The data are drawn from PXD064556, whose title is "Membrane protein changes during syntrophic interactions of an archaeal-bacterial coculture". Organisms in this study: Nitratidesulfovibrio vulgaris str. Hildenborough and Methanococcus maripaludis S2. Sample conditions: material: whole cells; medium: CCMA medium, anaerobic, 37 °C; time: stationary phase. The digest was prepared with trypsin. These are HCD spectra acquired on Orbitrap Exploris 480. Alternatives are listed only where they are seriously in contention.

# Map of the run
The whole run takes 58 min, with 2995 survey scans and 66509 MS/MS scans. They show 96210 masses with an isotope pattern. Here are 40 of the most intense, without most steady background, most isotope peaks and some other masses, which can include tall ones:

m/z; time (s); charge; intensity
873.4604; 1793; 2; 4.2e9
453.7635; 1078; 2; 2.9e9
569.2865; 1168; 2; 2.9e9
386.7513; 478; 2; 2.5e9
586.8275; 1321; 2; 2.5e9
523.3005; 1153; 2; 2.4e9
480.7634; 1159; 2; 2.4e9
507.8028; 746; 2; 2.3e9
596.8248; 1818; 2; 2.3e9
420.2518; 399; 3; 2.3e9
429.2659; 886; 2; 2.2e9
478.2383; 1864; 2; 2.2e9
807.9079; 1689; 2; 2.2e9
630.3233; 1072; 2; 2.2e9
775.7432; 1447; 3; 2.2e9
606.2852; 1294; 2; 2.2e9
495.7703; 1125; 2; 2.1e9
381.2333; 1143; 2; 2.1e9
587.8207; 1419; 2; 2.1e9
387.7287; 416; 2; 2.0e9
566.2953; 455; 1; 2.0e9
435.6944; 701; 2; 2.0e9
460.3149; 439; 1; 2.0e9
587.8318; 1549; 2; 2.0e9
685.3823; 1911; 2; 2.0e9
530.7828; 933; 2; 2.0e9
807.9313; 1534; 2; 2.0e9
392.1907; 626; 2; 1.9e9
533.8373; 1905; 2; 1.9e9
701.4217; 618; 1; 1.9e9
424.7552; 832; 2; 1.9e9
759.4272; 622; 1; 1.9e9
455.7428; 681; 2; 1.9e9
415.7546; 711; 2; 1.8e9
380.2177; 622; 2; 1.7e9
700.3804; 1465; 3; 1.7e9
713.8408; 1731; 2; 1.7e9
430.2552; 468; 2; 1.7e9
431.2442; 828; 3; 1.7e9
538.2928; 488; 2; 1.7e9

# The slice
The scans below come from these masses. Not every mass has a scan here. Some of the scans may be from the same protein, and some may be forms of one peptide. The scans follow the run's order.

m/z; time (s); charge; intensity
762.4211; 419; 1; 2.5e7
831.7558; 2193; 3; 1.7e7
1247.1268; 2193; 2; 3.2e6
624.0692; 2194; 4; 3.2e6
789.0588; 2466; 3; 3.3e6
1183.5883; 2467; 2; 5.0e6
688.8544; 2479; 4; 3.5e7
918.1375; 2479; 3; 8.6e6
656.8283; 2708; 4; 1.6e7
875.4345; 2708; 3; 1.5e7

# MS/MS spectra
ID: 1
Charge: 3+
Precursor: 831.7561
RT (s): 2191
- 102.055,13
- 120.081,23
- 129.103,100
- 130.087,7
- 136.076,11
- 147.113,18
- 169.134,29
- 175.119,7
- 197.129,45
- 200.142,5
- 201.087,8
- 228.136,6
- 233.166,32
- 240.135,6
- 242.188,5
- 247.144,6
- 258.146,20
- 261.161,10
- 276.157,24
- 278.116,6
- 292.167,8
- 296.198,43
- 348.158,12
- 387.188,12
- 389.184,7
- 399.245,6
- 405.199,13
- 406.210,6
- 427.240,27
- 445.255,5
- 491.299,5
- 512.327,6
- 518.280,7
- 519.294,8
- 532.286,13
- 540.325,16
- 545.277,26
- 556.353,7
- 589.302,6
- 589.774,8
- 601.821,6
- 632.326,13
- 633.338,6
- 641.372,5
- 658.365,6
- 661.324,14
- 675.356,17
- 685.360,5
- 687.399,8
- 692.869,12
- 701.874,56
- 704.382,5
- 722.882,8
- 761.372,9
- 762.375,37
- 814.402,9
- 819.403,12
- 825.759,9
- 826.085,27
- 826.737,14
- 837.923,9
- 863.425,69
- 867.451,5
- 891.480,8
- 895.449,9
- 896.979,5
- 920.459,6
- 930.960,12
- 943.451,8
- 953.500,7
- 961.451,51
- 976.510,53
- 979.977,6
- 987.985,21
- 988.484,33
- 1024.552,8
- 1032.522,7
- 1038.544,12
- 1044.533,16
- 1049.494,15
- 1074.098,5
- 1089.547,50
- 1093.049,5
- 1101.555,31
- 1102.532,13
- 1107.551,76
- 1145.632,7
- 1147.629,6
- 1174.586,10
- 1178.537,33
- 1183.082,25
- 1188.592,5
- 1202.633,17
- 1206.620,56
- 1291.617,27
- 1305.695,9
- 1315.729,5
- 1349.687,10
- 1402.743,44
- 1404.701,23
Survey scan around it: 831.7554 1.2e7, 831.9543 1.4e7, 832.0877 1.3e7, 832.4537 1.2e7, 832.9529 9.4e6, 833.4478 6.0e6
Assignment: KYNLNADTEELIKEAENIEEK, 0.99
From: Conserved hypothetical archaeal protein (MMP0914, Q6LYS4, Methanococcus maripaludis)
Identified fragments:
102.06	immonium E
129.10	y1-H2O+
130.09	y1-NH3+
136.08	immonium Y
147.11	y1+
200.14	int(NL-CO)
201.09	int(EA)
228.14	int(NL)
242.19	int(IK)
258.15	y2-H2O+
276.16	y2+
278.12	int(YN)
292.17	b2+
387.19	y3-H2O+
389.18	b3-NH3+
405.20	y3+
406.21	b3+
491.30	a4+
518.28	y4+
519.29	b4+
545.28	y9++
589.77	b10++
601.82	y10++
632.33	y5+
633.34	b5+
658.37	y11++
704.38	b6+
722.88	y12++
761.37	y6+
814.40	y7-H2O+
819.40	b7+
825.76	precursor-H2O+++
826.09	precursor-NH3+++
837.92	y14++
895.45	y15++
920.46	b8+
930.96	y16++
943.45	y8-H2O+
961.45	y8+
979.98	b17-NH3++
987.99	y17++
988.48	b17++
1044.53	y18++
1049.49	b9+
1089.55	y9+
1101.56	y19++
1178.54	b10+
1183.08	y20++
1202.63	y10+
1291.62	b11+
1315.73	y11+
1404.70	b12+
Probable co-eluting peptide: FIPVVMLTTESQAAR, 2+, precursor 831.96. Ions: y1+ 175.12, b2+ 261.16, y4+ 445.26, y5+ 532.29, b5+ 556.35, y7+ 762.38, y8+ 863.43, y9+ 976.51, y10+ 1107.55, y11+ 1206.62, y12+ 1305.70, y13+ 1402.74

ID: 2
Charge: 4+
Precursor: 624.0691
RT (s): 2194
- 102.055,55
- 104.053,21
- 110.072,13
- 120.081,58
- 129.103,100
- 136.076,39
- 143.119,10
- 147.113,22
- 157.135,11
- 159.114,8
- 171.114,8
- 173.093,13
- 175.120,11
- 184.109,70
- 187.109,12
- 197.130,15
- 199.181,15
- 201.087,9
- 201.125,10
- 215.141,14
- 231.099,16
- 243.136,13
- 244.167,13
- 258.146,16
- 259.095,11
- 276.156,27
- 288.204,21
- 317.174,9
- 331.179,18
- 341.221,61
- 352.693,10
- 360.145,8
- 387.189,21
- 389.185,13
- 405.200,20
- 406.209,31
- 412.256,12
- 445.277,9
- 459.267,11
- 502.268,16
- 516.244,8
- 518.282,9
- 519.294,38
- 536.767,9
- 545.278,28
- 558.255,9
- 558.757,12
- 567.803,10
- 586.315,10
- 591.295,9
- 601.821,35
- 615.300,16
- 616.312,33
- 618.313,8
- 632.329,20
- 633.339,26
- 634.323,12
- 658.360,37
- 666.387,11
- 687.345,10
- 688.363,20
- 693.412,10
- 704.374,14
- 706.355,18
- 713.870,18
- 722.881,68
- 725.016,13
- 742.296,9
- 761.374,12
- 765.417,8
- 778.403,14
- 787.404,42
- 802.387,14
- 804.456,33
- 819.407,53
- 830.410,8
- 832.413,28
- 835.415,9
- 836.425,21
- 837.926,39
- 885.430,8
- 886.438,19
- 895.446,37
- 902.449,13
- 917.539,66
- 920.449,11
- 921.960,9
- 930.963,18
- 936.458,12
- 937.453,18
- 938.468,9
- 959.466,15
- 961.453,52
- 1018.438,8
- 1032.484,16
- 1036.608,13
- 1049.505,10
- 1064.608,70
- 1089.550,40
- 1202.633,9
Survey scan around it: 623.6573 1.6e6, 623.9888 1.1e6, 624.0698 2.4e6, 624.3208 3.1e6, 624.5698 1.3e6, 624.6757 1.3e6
The same neutral mass as scan 1, in a different charge state and at about the same time. Shared peaks include that scan's y9++, y10+, y10++, y11++, y12++, y14++, y15++ and y16++.
Assignment: KYNLNADTEELIKEAENIEEK, 0.99
From: Conserved hypothetical archaeal protein (MMP0914, Q6LYS4, Methanococcus maripaludis)
Identified fragments:
102.06	immonium E
129.10	y1-H2O+
136.08	immonium Y
147.11	y1+
173.09	int(EA-CO)
201.09	int(EA)
215.14	int(EL-CO)
231.10	int(TE)
243.14	int(EL)
258.15	y2-H2O+
259.10	int(EE)
276.16	y2+
317.17	b5++
352.69	b6++
360.15	int(TEE)
387.19	y3-H2O+
389.19	b3-NH3+
405.20	y3+
406.21	b3+
502.27	b4-NH3+
516.24	b9-H2O++
518.28	y4+
519.29	b4+
536.77	y9-NH3++
545.28	y9++
601.82	y10++
615.30	y5-NH3+
616.31	b5-NH3+
632.33	y5+
633.34	b5+
658.36	y11++
687.35	b6-NH3+
704.37	b6+
713.87	y12-H2O++
722.88	y12++
761.37	y6+
778.40	y13-H2O++
787.40	y13++
802.39	b7-NH3+
819.41	b7+
832.41	y7+
837.93	y14++
886.44	y15-H2O++
895.45	y15++
902.45	b8-H2O+
920.45	b8+
921.96	y16-H2O++
930.96	y16++
961.45	y8+
1032.48	b9-NH3+
1049.51	b9+
1089.55	y9+
1202.63	y10+

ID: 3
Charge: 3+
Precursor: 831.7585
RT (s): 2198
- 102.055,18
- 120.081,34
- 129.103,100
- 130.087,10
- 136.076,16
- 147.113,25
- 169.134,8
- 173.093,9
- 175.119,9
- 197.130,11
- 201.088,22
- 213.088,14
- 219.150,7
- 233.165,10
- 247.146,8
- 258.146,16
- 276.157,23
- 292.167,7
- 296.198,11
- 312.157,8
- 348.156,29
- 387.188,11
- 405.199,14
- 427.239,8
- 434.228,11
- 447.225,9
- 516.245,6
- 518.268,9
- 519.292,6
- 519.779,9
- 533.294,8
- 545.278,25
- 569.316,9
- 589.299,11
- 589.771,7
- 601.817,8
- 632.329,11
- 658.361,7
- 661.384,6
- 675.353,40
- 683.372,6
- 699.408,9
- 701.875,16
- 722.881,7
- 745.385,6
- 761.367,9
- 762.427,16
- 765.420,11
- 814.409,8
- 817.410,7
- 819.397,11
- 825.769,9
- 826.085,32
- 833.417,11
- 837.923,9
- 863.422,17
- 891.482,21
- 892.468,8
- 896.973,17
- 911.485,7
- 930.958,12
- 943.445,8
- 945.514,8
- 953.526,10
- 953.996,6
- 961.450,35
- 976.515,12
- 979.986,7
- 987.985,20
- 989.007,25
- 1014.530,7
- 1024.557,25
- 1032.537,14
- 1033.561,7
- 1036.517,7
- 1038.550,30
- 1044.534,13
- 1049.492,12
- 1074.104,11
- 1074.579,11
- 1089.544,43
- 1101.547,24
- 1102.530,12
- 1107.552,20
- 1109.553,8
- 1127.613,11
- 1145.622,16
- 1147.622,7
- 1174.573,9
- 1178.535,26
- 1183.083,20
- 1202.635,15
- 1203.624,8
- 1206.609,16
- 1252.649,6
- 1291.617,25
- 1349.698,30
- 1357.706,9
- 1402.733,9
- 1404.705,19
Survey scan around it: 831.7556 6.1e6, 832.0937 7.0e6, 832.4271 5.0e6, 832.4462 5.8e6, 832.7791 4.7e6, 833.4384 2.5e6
The same neutral mass as scan 2, in a different charge state and at about the same time. The peaks in common include that scan's y9+, y9++, y10+, y10++, y11++, y12++, y14++ and y16++.
Assignment: KYNLNADTEELIKEAENIEEK, 0.99
From: Conserved hypothetical archaeal protein (MMP0914, Q6LYS4, Methanococcus maripaludis)
Identified fragments:
102.06	immonium E
129.10	y1-H2O+
130.09	y1-NH3+
136.08	immonium Y
147.11	y1+
258.15	y2-H2O+
276.16	y2+
292.17	b2+
387.19	y3-H2O+
405.20	y3+
516.25	b9-H2O++
519.29	b4+
545.28	y9++
589.77	b10++
601.82	y10++
632.33	y5+
658.36	y11++
722.88	y12++
761.37	y6+
819.40	b7+
826.09	precursor-NH3+++
837.92	y14++
930.96	y16++
943.45	y8-H2O+
961.45	y8+
979.99	b17-NH3++
987.99	y17++
1036.52	b18-NH3++
1044.53	y18++
1049.49	b9+
1089.54	y9+
1101.55	y19++
1109.55	b19++
1174.57	y20-NH3++
1178.54	b10+
1183.08	y20++
1202.64	y10+
1291.62	b11+
1404.71	b12+
Probable co-eluting peptide: AEFVAALKDSLPDVFETKVSAEK, 3+, precursor 832.12. Ions: b2+ 201.09, b3+ 348.16, y4+ 434.23, b4+ 447.23, y5+ 533.29, b6+ 589.30, y8+ 891.48, b10+ 1032.54, y9+ 1038.55, b11+ 1145.62, y11+ 1252.65, y12+ 1349.70, b13+ 1357.71

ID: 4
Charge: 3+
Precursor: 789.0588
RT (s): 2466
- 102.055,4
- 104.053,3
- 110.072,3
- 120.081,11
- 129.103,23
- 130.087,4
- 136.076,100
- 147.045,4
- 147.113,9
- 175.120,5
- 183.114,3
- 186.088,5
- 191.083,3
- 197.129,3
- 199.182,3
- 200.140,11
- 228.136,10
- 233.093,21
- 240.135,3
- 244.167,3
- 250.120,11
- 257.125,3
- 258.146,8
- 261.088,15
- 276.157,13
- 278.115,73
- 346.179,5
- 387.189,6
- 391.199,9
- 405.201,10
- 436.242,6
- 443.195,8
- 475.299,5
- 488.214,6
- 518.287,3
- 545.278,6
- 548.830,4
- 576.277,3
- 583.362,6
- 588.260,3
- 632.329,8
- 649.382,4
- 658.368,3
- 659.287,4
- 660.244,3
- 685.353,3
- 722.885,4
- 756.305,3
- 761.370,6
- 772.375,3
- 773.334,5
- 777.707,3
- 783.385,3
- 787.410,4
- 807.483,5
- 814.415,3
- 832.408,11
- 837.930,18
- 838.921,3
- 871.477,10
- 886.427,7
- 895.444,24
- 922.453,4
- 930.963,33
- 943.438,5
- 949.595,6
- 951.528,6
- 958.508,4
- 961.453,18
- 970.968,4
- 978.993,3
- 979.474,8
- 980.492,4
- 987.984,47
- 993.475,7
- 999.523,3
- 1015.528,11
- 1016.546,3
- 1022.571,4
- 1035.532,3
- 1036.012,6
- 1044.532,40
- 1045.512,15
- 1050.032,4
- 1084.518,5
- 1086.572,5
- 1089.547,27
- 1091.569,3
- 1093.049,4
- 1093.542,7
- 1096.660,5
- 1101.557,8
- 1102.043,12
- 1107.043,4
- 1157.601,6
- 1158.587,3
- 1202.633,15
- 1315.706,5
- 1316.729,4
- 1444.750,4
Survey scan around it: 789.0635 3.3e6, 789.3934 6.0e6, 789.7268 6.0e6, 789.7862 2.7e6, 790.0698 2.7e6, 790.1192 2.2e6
Against scan 1, the neutral mass is about 128.09 Da lighter. Recurring here: that scan's y11++, y12++, y14++, y15++, y16++, y17++, y18++ and y19++. Moved by the same mass: that scan's b3+ to 278.12 (b2+ here), b4+ to 391.20 (b3+ here), b6+ to 576.28 (b5+ here).
Assignment: YNLNADTEELIKEAENIEEK, 0.99
From: Conserved hypothetical archaeal protein (MMP0914, Q6LYS4, Methanococcus maripaludis)
Identified fragments:
102.06	immonium E
129.10	y1-H2O+
130.09	y1-NH3+
136.08	immonium Y
147.11	y1+
186.09	int(NA)
228.14	int(NL)
250.12	a2+
258.15	y2-H2O+
261.09	b2-NH3+
276.16	y2+
278.12	b2+
387.19	y3-H2O+
391.20	b3+
405.20	y3+
488.21	b4-NH3+
518.29	y4+
545.28	y9++
576.28	b5+
632.33	y5+
658.37	y11++
722.89	y12++
761.37	y6+
783.39	precursor-NH3+++
787.41	y13++
832.41	y7+
837.93	y14++
895.44	y15++
922.45	y16-NH3++
930.96	y16++
943.44	y8-H2O+
961.45	y8+
979.47	y17-NH3++
987.98	y17++
1036.01	y18-NH3++
1044.53	y18++
1045.51	b18++
1089.55	y9+
1101.56	y19++
1202.63	y10+
1315.71	y11+
1444.75	y12+
Probable co-eluting peptide: AKQAAIPVVAFIAAGSPPM[+15.9949]ILER, 3+, precursor 789.45. Ions: y1+ 175.12, b2+ 200.14, b6+ 583.36, y7+ 871.48, b10+ 949.60, y8+ 958.51, y9+ 1015.53, y10+ 1086.57, b11+ 1096.66, y11+ 1157.60

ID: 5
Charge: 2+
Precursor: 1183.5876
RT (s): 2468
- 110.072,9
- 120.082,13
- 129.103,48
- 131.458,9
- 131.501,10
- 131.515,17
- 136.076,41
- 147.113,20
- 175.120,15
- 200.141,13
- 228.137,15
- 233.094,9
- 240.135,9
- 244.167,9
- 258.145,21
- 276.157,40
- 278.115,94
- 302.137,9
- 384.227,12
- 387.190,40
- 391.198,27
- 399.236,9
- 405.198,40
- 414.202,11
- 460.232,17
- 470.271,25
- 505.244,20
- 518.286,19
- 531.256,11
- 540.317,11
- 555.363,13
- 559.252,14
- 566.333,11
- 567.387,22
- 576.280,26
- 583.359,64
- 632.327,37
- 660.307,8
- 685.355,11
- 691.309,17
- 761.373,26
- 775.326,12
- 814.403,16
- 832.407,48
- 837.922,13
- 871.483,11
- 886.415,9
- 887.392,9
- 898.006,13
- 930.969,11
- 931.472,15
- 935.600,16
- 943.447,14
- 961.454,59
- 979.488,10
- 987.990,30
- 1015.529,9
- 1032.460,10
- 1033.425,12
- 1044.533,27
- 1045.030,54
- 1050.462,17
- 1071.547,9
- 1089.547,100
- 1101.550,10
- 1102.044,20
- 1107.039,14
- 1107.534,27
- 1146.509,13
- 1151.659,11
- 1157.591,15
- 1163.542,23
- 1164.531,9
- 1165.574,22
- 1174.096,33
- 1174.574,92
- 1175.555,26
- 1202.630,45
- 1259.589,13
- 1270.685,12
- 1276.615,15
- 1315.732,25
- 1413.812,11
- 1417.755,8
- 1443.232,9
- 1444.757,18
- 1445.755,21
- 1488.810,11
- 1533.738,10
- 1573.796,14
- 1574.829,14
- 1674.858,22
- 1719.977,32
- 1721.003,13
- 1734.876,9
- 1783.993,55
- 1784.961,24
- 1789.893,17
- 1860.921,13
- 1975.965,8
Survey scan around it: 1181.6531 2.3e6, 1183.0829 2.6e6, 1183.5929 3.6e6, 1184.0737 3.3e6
Assignment: YNLNADTEELIKEAENIEEK at M+1, 0.90
From: Conserved hypothetical archaeal protein (MMP0914, Q6LYS4, Methanococcus maripaludis)
Identified fragments:
129.10	y1-H2O+
136.08	immonium Y
147.11	y1+
200.14	int(NL-CO)
228.14	int(NL)
258.15	y2-H2O+
276.16	y2+
278.12	b2+
387.19	y3-H2O+
391.20	b3+
405.20	y3+
414.20	int(LNAD)
505.24	b4+
518.29	y4+
559.25	b5-NH3+
576.28	b5+
632.33	y5+
691.31	b6+
761.37	y6+
775.33	b7-NH3+
814.40	y7-H2O+
832.41	y7+
837.92	y14++
930.97	y16++
931.47	y16++ isotope
943.45	y8-H2O+
961.45	y8+
979.49	y17-NH3++
987.99	y17++
1033.43	b9-NH3+
1044.53	y18++
1045.03	y18++ isotope
1050.46	b9+
1071.55	y9-H2O+
1089.55	y9+
1101.55	y19++
1102.04	y19++ isotope
1146.51	b10-NH3+
1163.54	b10+
1174.10	precursor-H2O++
1174.57	precursor-NH3++
1202.63	y10+
1259.59	b11-NH3+
1276.62	b11+
1315.73	y11+
1444.76	y12+
1445.76	y12+ isotope
1533.74	b13+
1573.80	y13+
1674.86	y14+
1789.89	y15+
1860.92	y16+

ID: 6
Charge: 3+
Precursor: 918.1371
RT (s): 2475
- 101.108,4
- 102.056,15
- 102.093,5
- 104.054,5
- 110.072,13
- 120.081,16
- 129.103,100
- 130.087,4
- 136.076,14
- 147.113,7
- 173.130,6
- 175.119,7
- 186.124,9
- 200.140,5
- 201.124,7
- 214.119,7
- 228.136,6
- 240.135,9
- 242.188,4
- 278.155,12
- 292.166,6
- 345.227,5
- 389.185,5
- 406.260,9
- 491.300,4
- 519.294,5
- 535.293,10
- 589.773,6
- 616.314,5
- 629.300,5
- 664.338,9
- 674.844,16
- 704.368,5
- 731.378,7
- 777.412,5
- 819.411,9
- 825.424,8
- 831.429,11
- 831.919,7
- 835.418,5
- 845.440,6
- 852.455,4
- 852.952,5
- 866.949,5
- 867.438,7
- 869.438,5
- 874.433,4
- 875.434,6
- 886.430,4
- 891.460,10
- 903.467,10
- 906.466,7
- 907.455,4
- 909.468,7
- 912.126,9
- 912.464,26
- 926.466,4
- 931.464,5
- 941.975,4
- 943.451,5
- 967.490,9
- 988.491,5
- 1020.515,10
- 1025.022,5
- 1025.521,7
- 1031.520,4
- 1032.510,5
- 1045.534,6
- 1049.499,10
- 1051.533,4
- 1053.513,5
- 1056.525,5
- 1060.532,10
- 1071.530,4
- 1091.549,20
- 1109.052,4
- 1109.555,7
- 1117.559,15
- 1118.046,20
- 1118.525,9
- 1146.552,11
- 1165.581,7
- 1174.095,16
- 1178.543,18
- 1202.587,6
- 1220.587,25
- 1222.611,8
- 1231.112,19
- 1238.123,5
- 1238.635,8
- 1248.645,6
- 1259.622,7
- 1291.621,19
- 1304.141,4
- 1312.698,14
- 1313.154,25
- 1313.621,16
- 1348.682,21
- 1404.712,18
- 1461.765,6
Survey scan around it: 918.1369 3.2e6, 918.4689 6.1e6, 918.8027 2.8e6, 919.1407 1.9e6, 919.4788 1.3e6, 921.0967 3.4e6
Against scan 3, this peptide measures about 259.14 Da heavier. Shared peaks include scan 3's b7+, b9+, b10+, b10++, b11+, b12+, b19++ and y1+. Moved by the same mass: scan 3's y2+ to 535.29 (y4+ here), y3+ to 664.34 (y5+ here), y5+ to 891.46 (y7+ here), y6+ to 1020.52 (y8+ here), y8+ to 1220.59 (y10+ here).
Assignment: KYNLNADTEELIKEAENIEEKMK, 0.99
From: Conserved hypothetical archaeal protein (MMP0914, Q6LYS4, Methanococcus maripaludis)
Identified fragments:
101.11	a1+
102.06	immonium E
104.05	immonium M
129.10	y1-H2O+
130.09	y1-NH3+
136.08	immonium Y
147.11	y1+
200.14	int(NL-CO)
228.14	int(NL)
242.19	int(IK)
278.16	y2+
292.17	b2+
389.19	b3-NH3+
491.30	a4+
519.29	b4+
535.29	y4+
589.77	b10++
616.31	b5-NH3+
664.34	y5+
674.84	y11++
704.37	b6+
731.38	y12++
777.41	y6+
819.41	b7+
831.43	b14++
852.46	y14++
852.95	y14++ isotope
866.95	b15++
874.43	y7-NH3+
875.43	y22+++
891.46	y7+
912.13	precursor-H2O+++
912.46	precursor-NH3+++
931.46	b16++
967.49	y16++
988.49	b17++
1020.52	y8+
1025.02	y17++
1025.52	y17++ isotope
1049.50	b9+
1051.53	y18-H2O++
1060.53	y18++
1091.55	y9+
1109.05	y19-NH3++
1109.56	b19++
1117.56	y19++
1165.58	y20-NH3++
1174.10	y20++
1178.54	b10+
1202.59	y10-H2O+
1220.59	y10+
1222.61	y21-NH3++
1231.11	y21++
1238.12	b21++
1291.62	b11+
1304.14	y22-NH3++
1348.68	y11+
1404.71	b12+
1461.77	y12+

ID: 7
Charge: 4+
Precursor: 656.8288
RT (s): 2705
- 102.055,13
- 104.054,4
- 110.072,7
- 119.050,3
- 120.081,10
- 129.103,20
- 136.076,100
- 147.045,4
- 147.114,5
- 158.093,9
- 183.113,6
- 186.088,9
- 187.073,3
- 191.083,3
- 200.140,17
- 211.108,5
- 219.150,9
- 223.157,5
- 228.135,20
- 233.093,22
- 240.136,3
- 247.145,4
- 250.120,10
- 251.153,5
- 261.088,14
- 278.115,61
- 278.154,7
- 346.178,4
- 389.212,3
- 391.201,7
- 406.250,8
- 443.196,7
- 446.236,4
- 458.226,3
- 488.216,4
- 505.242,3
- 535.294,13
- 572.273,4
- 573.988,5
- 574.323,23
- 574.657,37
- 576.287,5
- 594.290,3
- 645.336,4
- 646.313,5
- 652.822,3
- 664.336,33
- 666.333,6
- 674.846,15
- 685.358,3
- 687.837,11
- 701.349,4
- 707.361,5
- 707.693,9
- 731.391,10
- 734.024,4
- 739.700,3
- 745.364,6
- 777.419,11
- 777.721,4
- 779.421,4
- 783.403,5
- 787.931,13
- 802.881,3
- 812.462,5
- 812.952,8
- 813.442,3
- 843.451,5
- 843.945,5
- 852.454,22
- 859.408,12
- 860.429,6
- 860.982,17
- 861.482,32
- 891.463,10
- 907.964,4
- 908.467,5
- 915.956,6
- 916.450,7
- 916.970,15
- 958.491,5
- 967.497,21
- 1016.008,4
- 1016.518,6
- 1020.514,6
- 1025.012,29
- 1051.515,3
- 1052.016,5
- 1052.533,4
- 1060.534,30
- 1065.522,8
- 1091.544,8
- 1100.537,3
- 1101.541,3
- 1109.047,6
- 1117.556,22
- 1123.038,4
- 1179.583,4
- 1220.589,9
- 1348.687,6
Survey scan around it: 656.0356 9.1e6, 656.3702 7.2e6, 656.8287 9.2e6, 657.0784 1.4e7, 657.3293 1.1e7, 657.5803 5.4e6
Against scan 6, the neutral mass is about 128.10 Da lighter. The peaks in common include scan 6's y11+, y11++, y12++, y14++, y16++, y17++, y18++ and y19++. Shifted by that mass: that scan's b4+ to 391.20 (b3+ here).
Assignment: YNLNADTEELIKEAENIEEKMK, 0.99
From: Conserved hypothetical archaeal protein (MMP0914, Q6LYS4, Methanococcus maripaludis)
Identified fragments:
102.06	immonium E
104.05	immonium M
129.10	y1-H2O+
136.08	immonium Y
147.11	y1+
158.09	int(NA-CO)
186.09	int(NA)
187.07	int(AD)
200.14	int(NL-CO)
228.14	int(NL)
250.12	a2+
261.09	b2-NH3+
278.12	b2+
278.15	y2+
389.21	y6++
391.20	b3+
406.25	y3+
446.24	y7++
458.23	int(KEAE)
488.22	b4-NH3+
505.24	b4+
535.29	y4+
576.29	b5+
645.34	y16+++
664.34	y5+
666.33	y11-NH3++
674.85	y11++
707.36	y18+++
707.69	y18+++ isotope
731.39	y12++
745.36	y19+++
777.42	y6+
779.42	y13-NH3++
787.93	y13++
843.45	y14-H2O++
843.95	y14-NH3++
852.45	y14++
891.46	y7+
907.96	y15-H2O++
908.47	y15-NH3++
916.97	y15++
958.49	y16-H2O++
967.50	y16++
1016.01	y17-H2O++
1016.52	y17-H2O++ isotope
1020.51	y8+
1025.01	y17++
1051.52	y18-H2O++
1052.02	y18-NH3++
1060.53	y18++
1091.54	y9+
1109.05	y19-NH3++
1117.56	y19++
1220.59	y10+
1348.69	y11+

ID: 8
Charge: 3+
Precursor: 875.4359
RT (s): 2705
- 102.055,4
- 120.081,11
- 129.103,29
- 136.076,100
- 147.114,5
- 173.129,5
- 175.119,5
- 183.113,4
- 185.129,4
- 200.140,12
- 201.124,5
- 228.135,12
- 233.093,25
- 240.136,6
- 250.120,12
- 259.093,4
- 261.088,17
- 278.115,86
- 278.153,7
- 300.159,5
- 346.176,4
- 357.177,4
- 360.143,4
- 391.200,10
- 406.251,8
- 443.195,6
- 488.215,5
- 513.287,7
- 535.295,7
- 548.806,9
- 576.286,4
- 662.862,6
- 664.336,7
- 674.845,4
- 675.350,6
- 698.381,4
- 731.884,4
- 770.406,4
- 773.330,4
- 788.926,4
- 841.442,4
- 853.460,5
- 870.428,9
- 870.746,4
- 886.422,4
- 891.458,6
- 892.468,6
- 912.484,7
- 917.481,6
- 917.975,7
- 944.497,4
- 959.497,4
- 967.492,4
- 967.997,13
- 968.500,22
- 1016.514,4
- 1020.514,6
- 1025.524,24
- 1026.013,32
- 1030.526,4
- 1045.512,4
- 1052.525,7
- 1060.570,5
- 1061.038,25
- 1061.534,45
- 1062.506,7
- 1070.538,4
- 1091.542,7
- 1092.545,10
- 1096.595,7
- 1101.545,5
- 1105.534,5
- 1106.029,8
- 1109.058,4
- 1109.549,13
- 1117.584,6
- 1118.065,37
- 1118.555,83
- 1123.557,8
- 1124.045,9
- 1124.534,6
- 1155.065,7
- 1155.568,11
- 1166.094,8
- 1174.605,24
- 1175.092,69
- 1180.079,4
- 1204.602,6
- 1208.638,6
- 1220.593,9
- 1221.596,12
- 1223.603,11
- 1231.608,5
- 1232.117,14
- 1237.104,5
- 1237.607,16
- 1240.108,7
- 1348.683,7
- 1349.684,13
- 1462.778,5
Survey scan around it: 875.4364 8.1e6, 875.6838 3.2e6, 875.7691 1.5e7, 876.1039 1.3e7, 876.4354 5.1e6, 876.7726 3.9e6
The same neutral mass as scan 7, at another charge and at about the same time. The peaks in common include scan 7's y5+, y7+, y8+, y9+, y10+, y11+, y11++ and y16++.
Assignment: YNLNADTEELIKEAENIEEKMK, 0.99
From: Conserved hypothetical archaeal protein (MMP0914, Q6LYS4, Methanococcus maripaludis)
Identified fragments:
102.06	immonium E
129.10	y1-H2O+
136.08	immonium Y
147.11	y1+
250.12	a2+
261.09	b2-NH3+
278.12	b2+
278.15	y2+
357.18	int(ENI)
360.14	int(TEE)
391.20	b3+
406.25	y3+
488.22	b4-NH3+
535.30	y4+
576.29	b5+
664.34	y5+
674.85	y11++
675.35	y11++ isotope
891.46	y7+
892.47	y7+ isotope
967.49	y16++
1016.51	y17-NH3++
1020.51	y8+
1045.51	b18++
1091.54	y9+
1109.06	y19-NH3++
1220.59	y10+
1221.60	y10+ isotope
1348.68	y11+

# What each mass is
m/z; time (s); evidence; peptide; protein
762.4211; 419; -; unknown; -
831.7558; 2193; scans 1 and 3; KYNLNADTEELIKEAENIEEK; Conserved hypothetical archaeal protein (Q6LYS4)
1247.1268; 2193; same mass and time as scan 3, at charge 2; KYNLNADTEELIKEAENIEEK; Conserved hypothetical archaeal protein (Q6LYS4)
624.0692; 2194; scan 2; KYNLNADTEELIKEAENIEEK; Conserved hypothetical archaeal protein (Q6LYS4)
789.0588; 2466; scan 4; YNLNADTEELIKEAENIEEK; Conserved hypothetical archaeal protein (Q6LYS4)
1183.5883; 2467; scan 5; YNLNADTEELIKEAENIEEK at M+1; Conserved hypothetical archaeal protein (Q6LYS4)
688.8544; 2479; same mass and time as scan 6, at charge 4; KYNLNADTEELIKEAENIEEKMK; Conserved hypothetical archaeal protein (Q6LYS4)
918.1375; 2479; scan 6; KYNLNADTEELIKEAENIEEKMK; Conserved hypothetical archaeal protein (Q6LYS4)
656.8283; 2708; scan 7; YNLNADTEELIKEAENIEEKMK; Conserved hypothetical archaeal protein (Q6LYS4)
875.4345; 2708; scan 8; YNLNADTEELIKEAENIEEKMK; Conserved hypothetical archaeal protein (Q6LYS4)

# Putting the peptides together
- Scans 1, 2, 3, 4, 5, 6, 7 and 8: 4 peptides of Conserved hypothetical archaeal protein (MMP0914, Q6LYS4, Methanococcus maripaludis). These scans cover residues 192-214 of its 235 residues.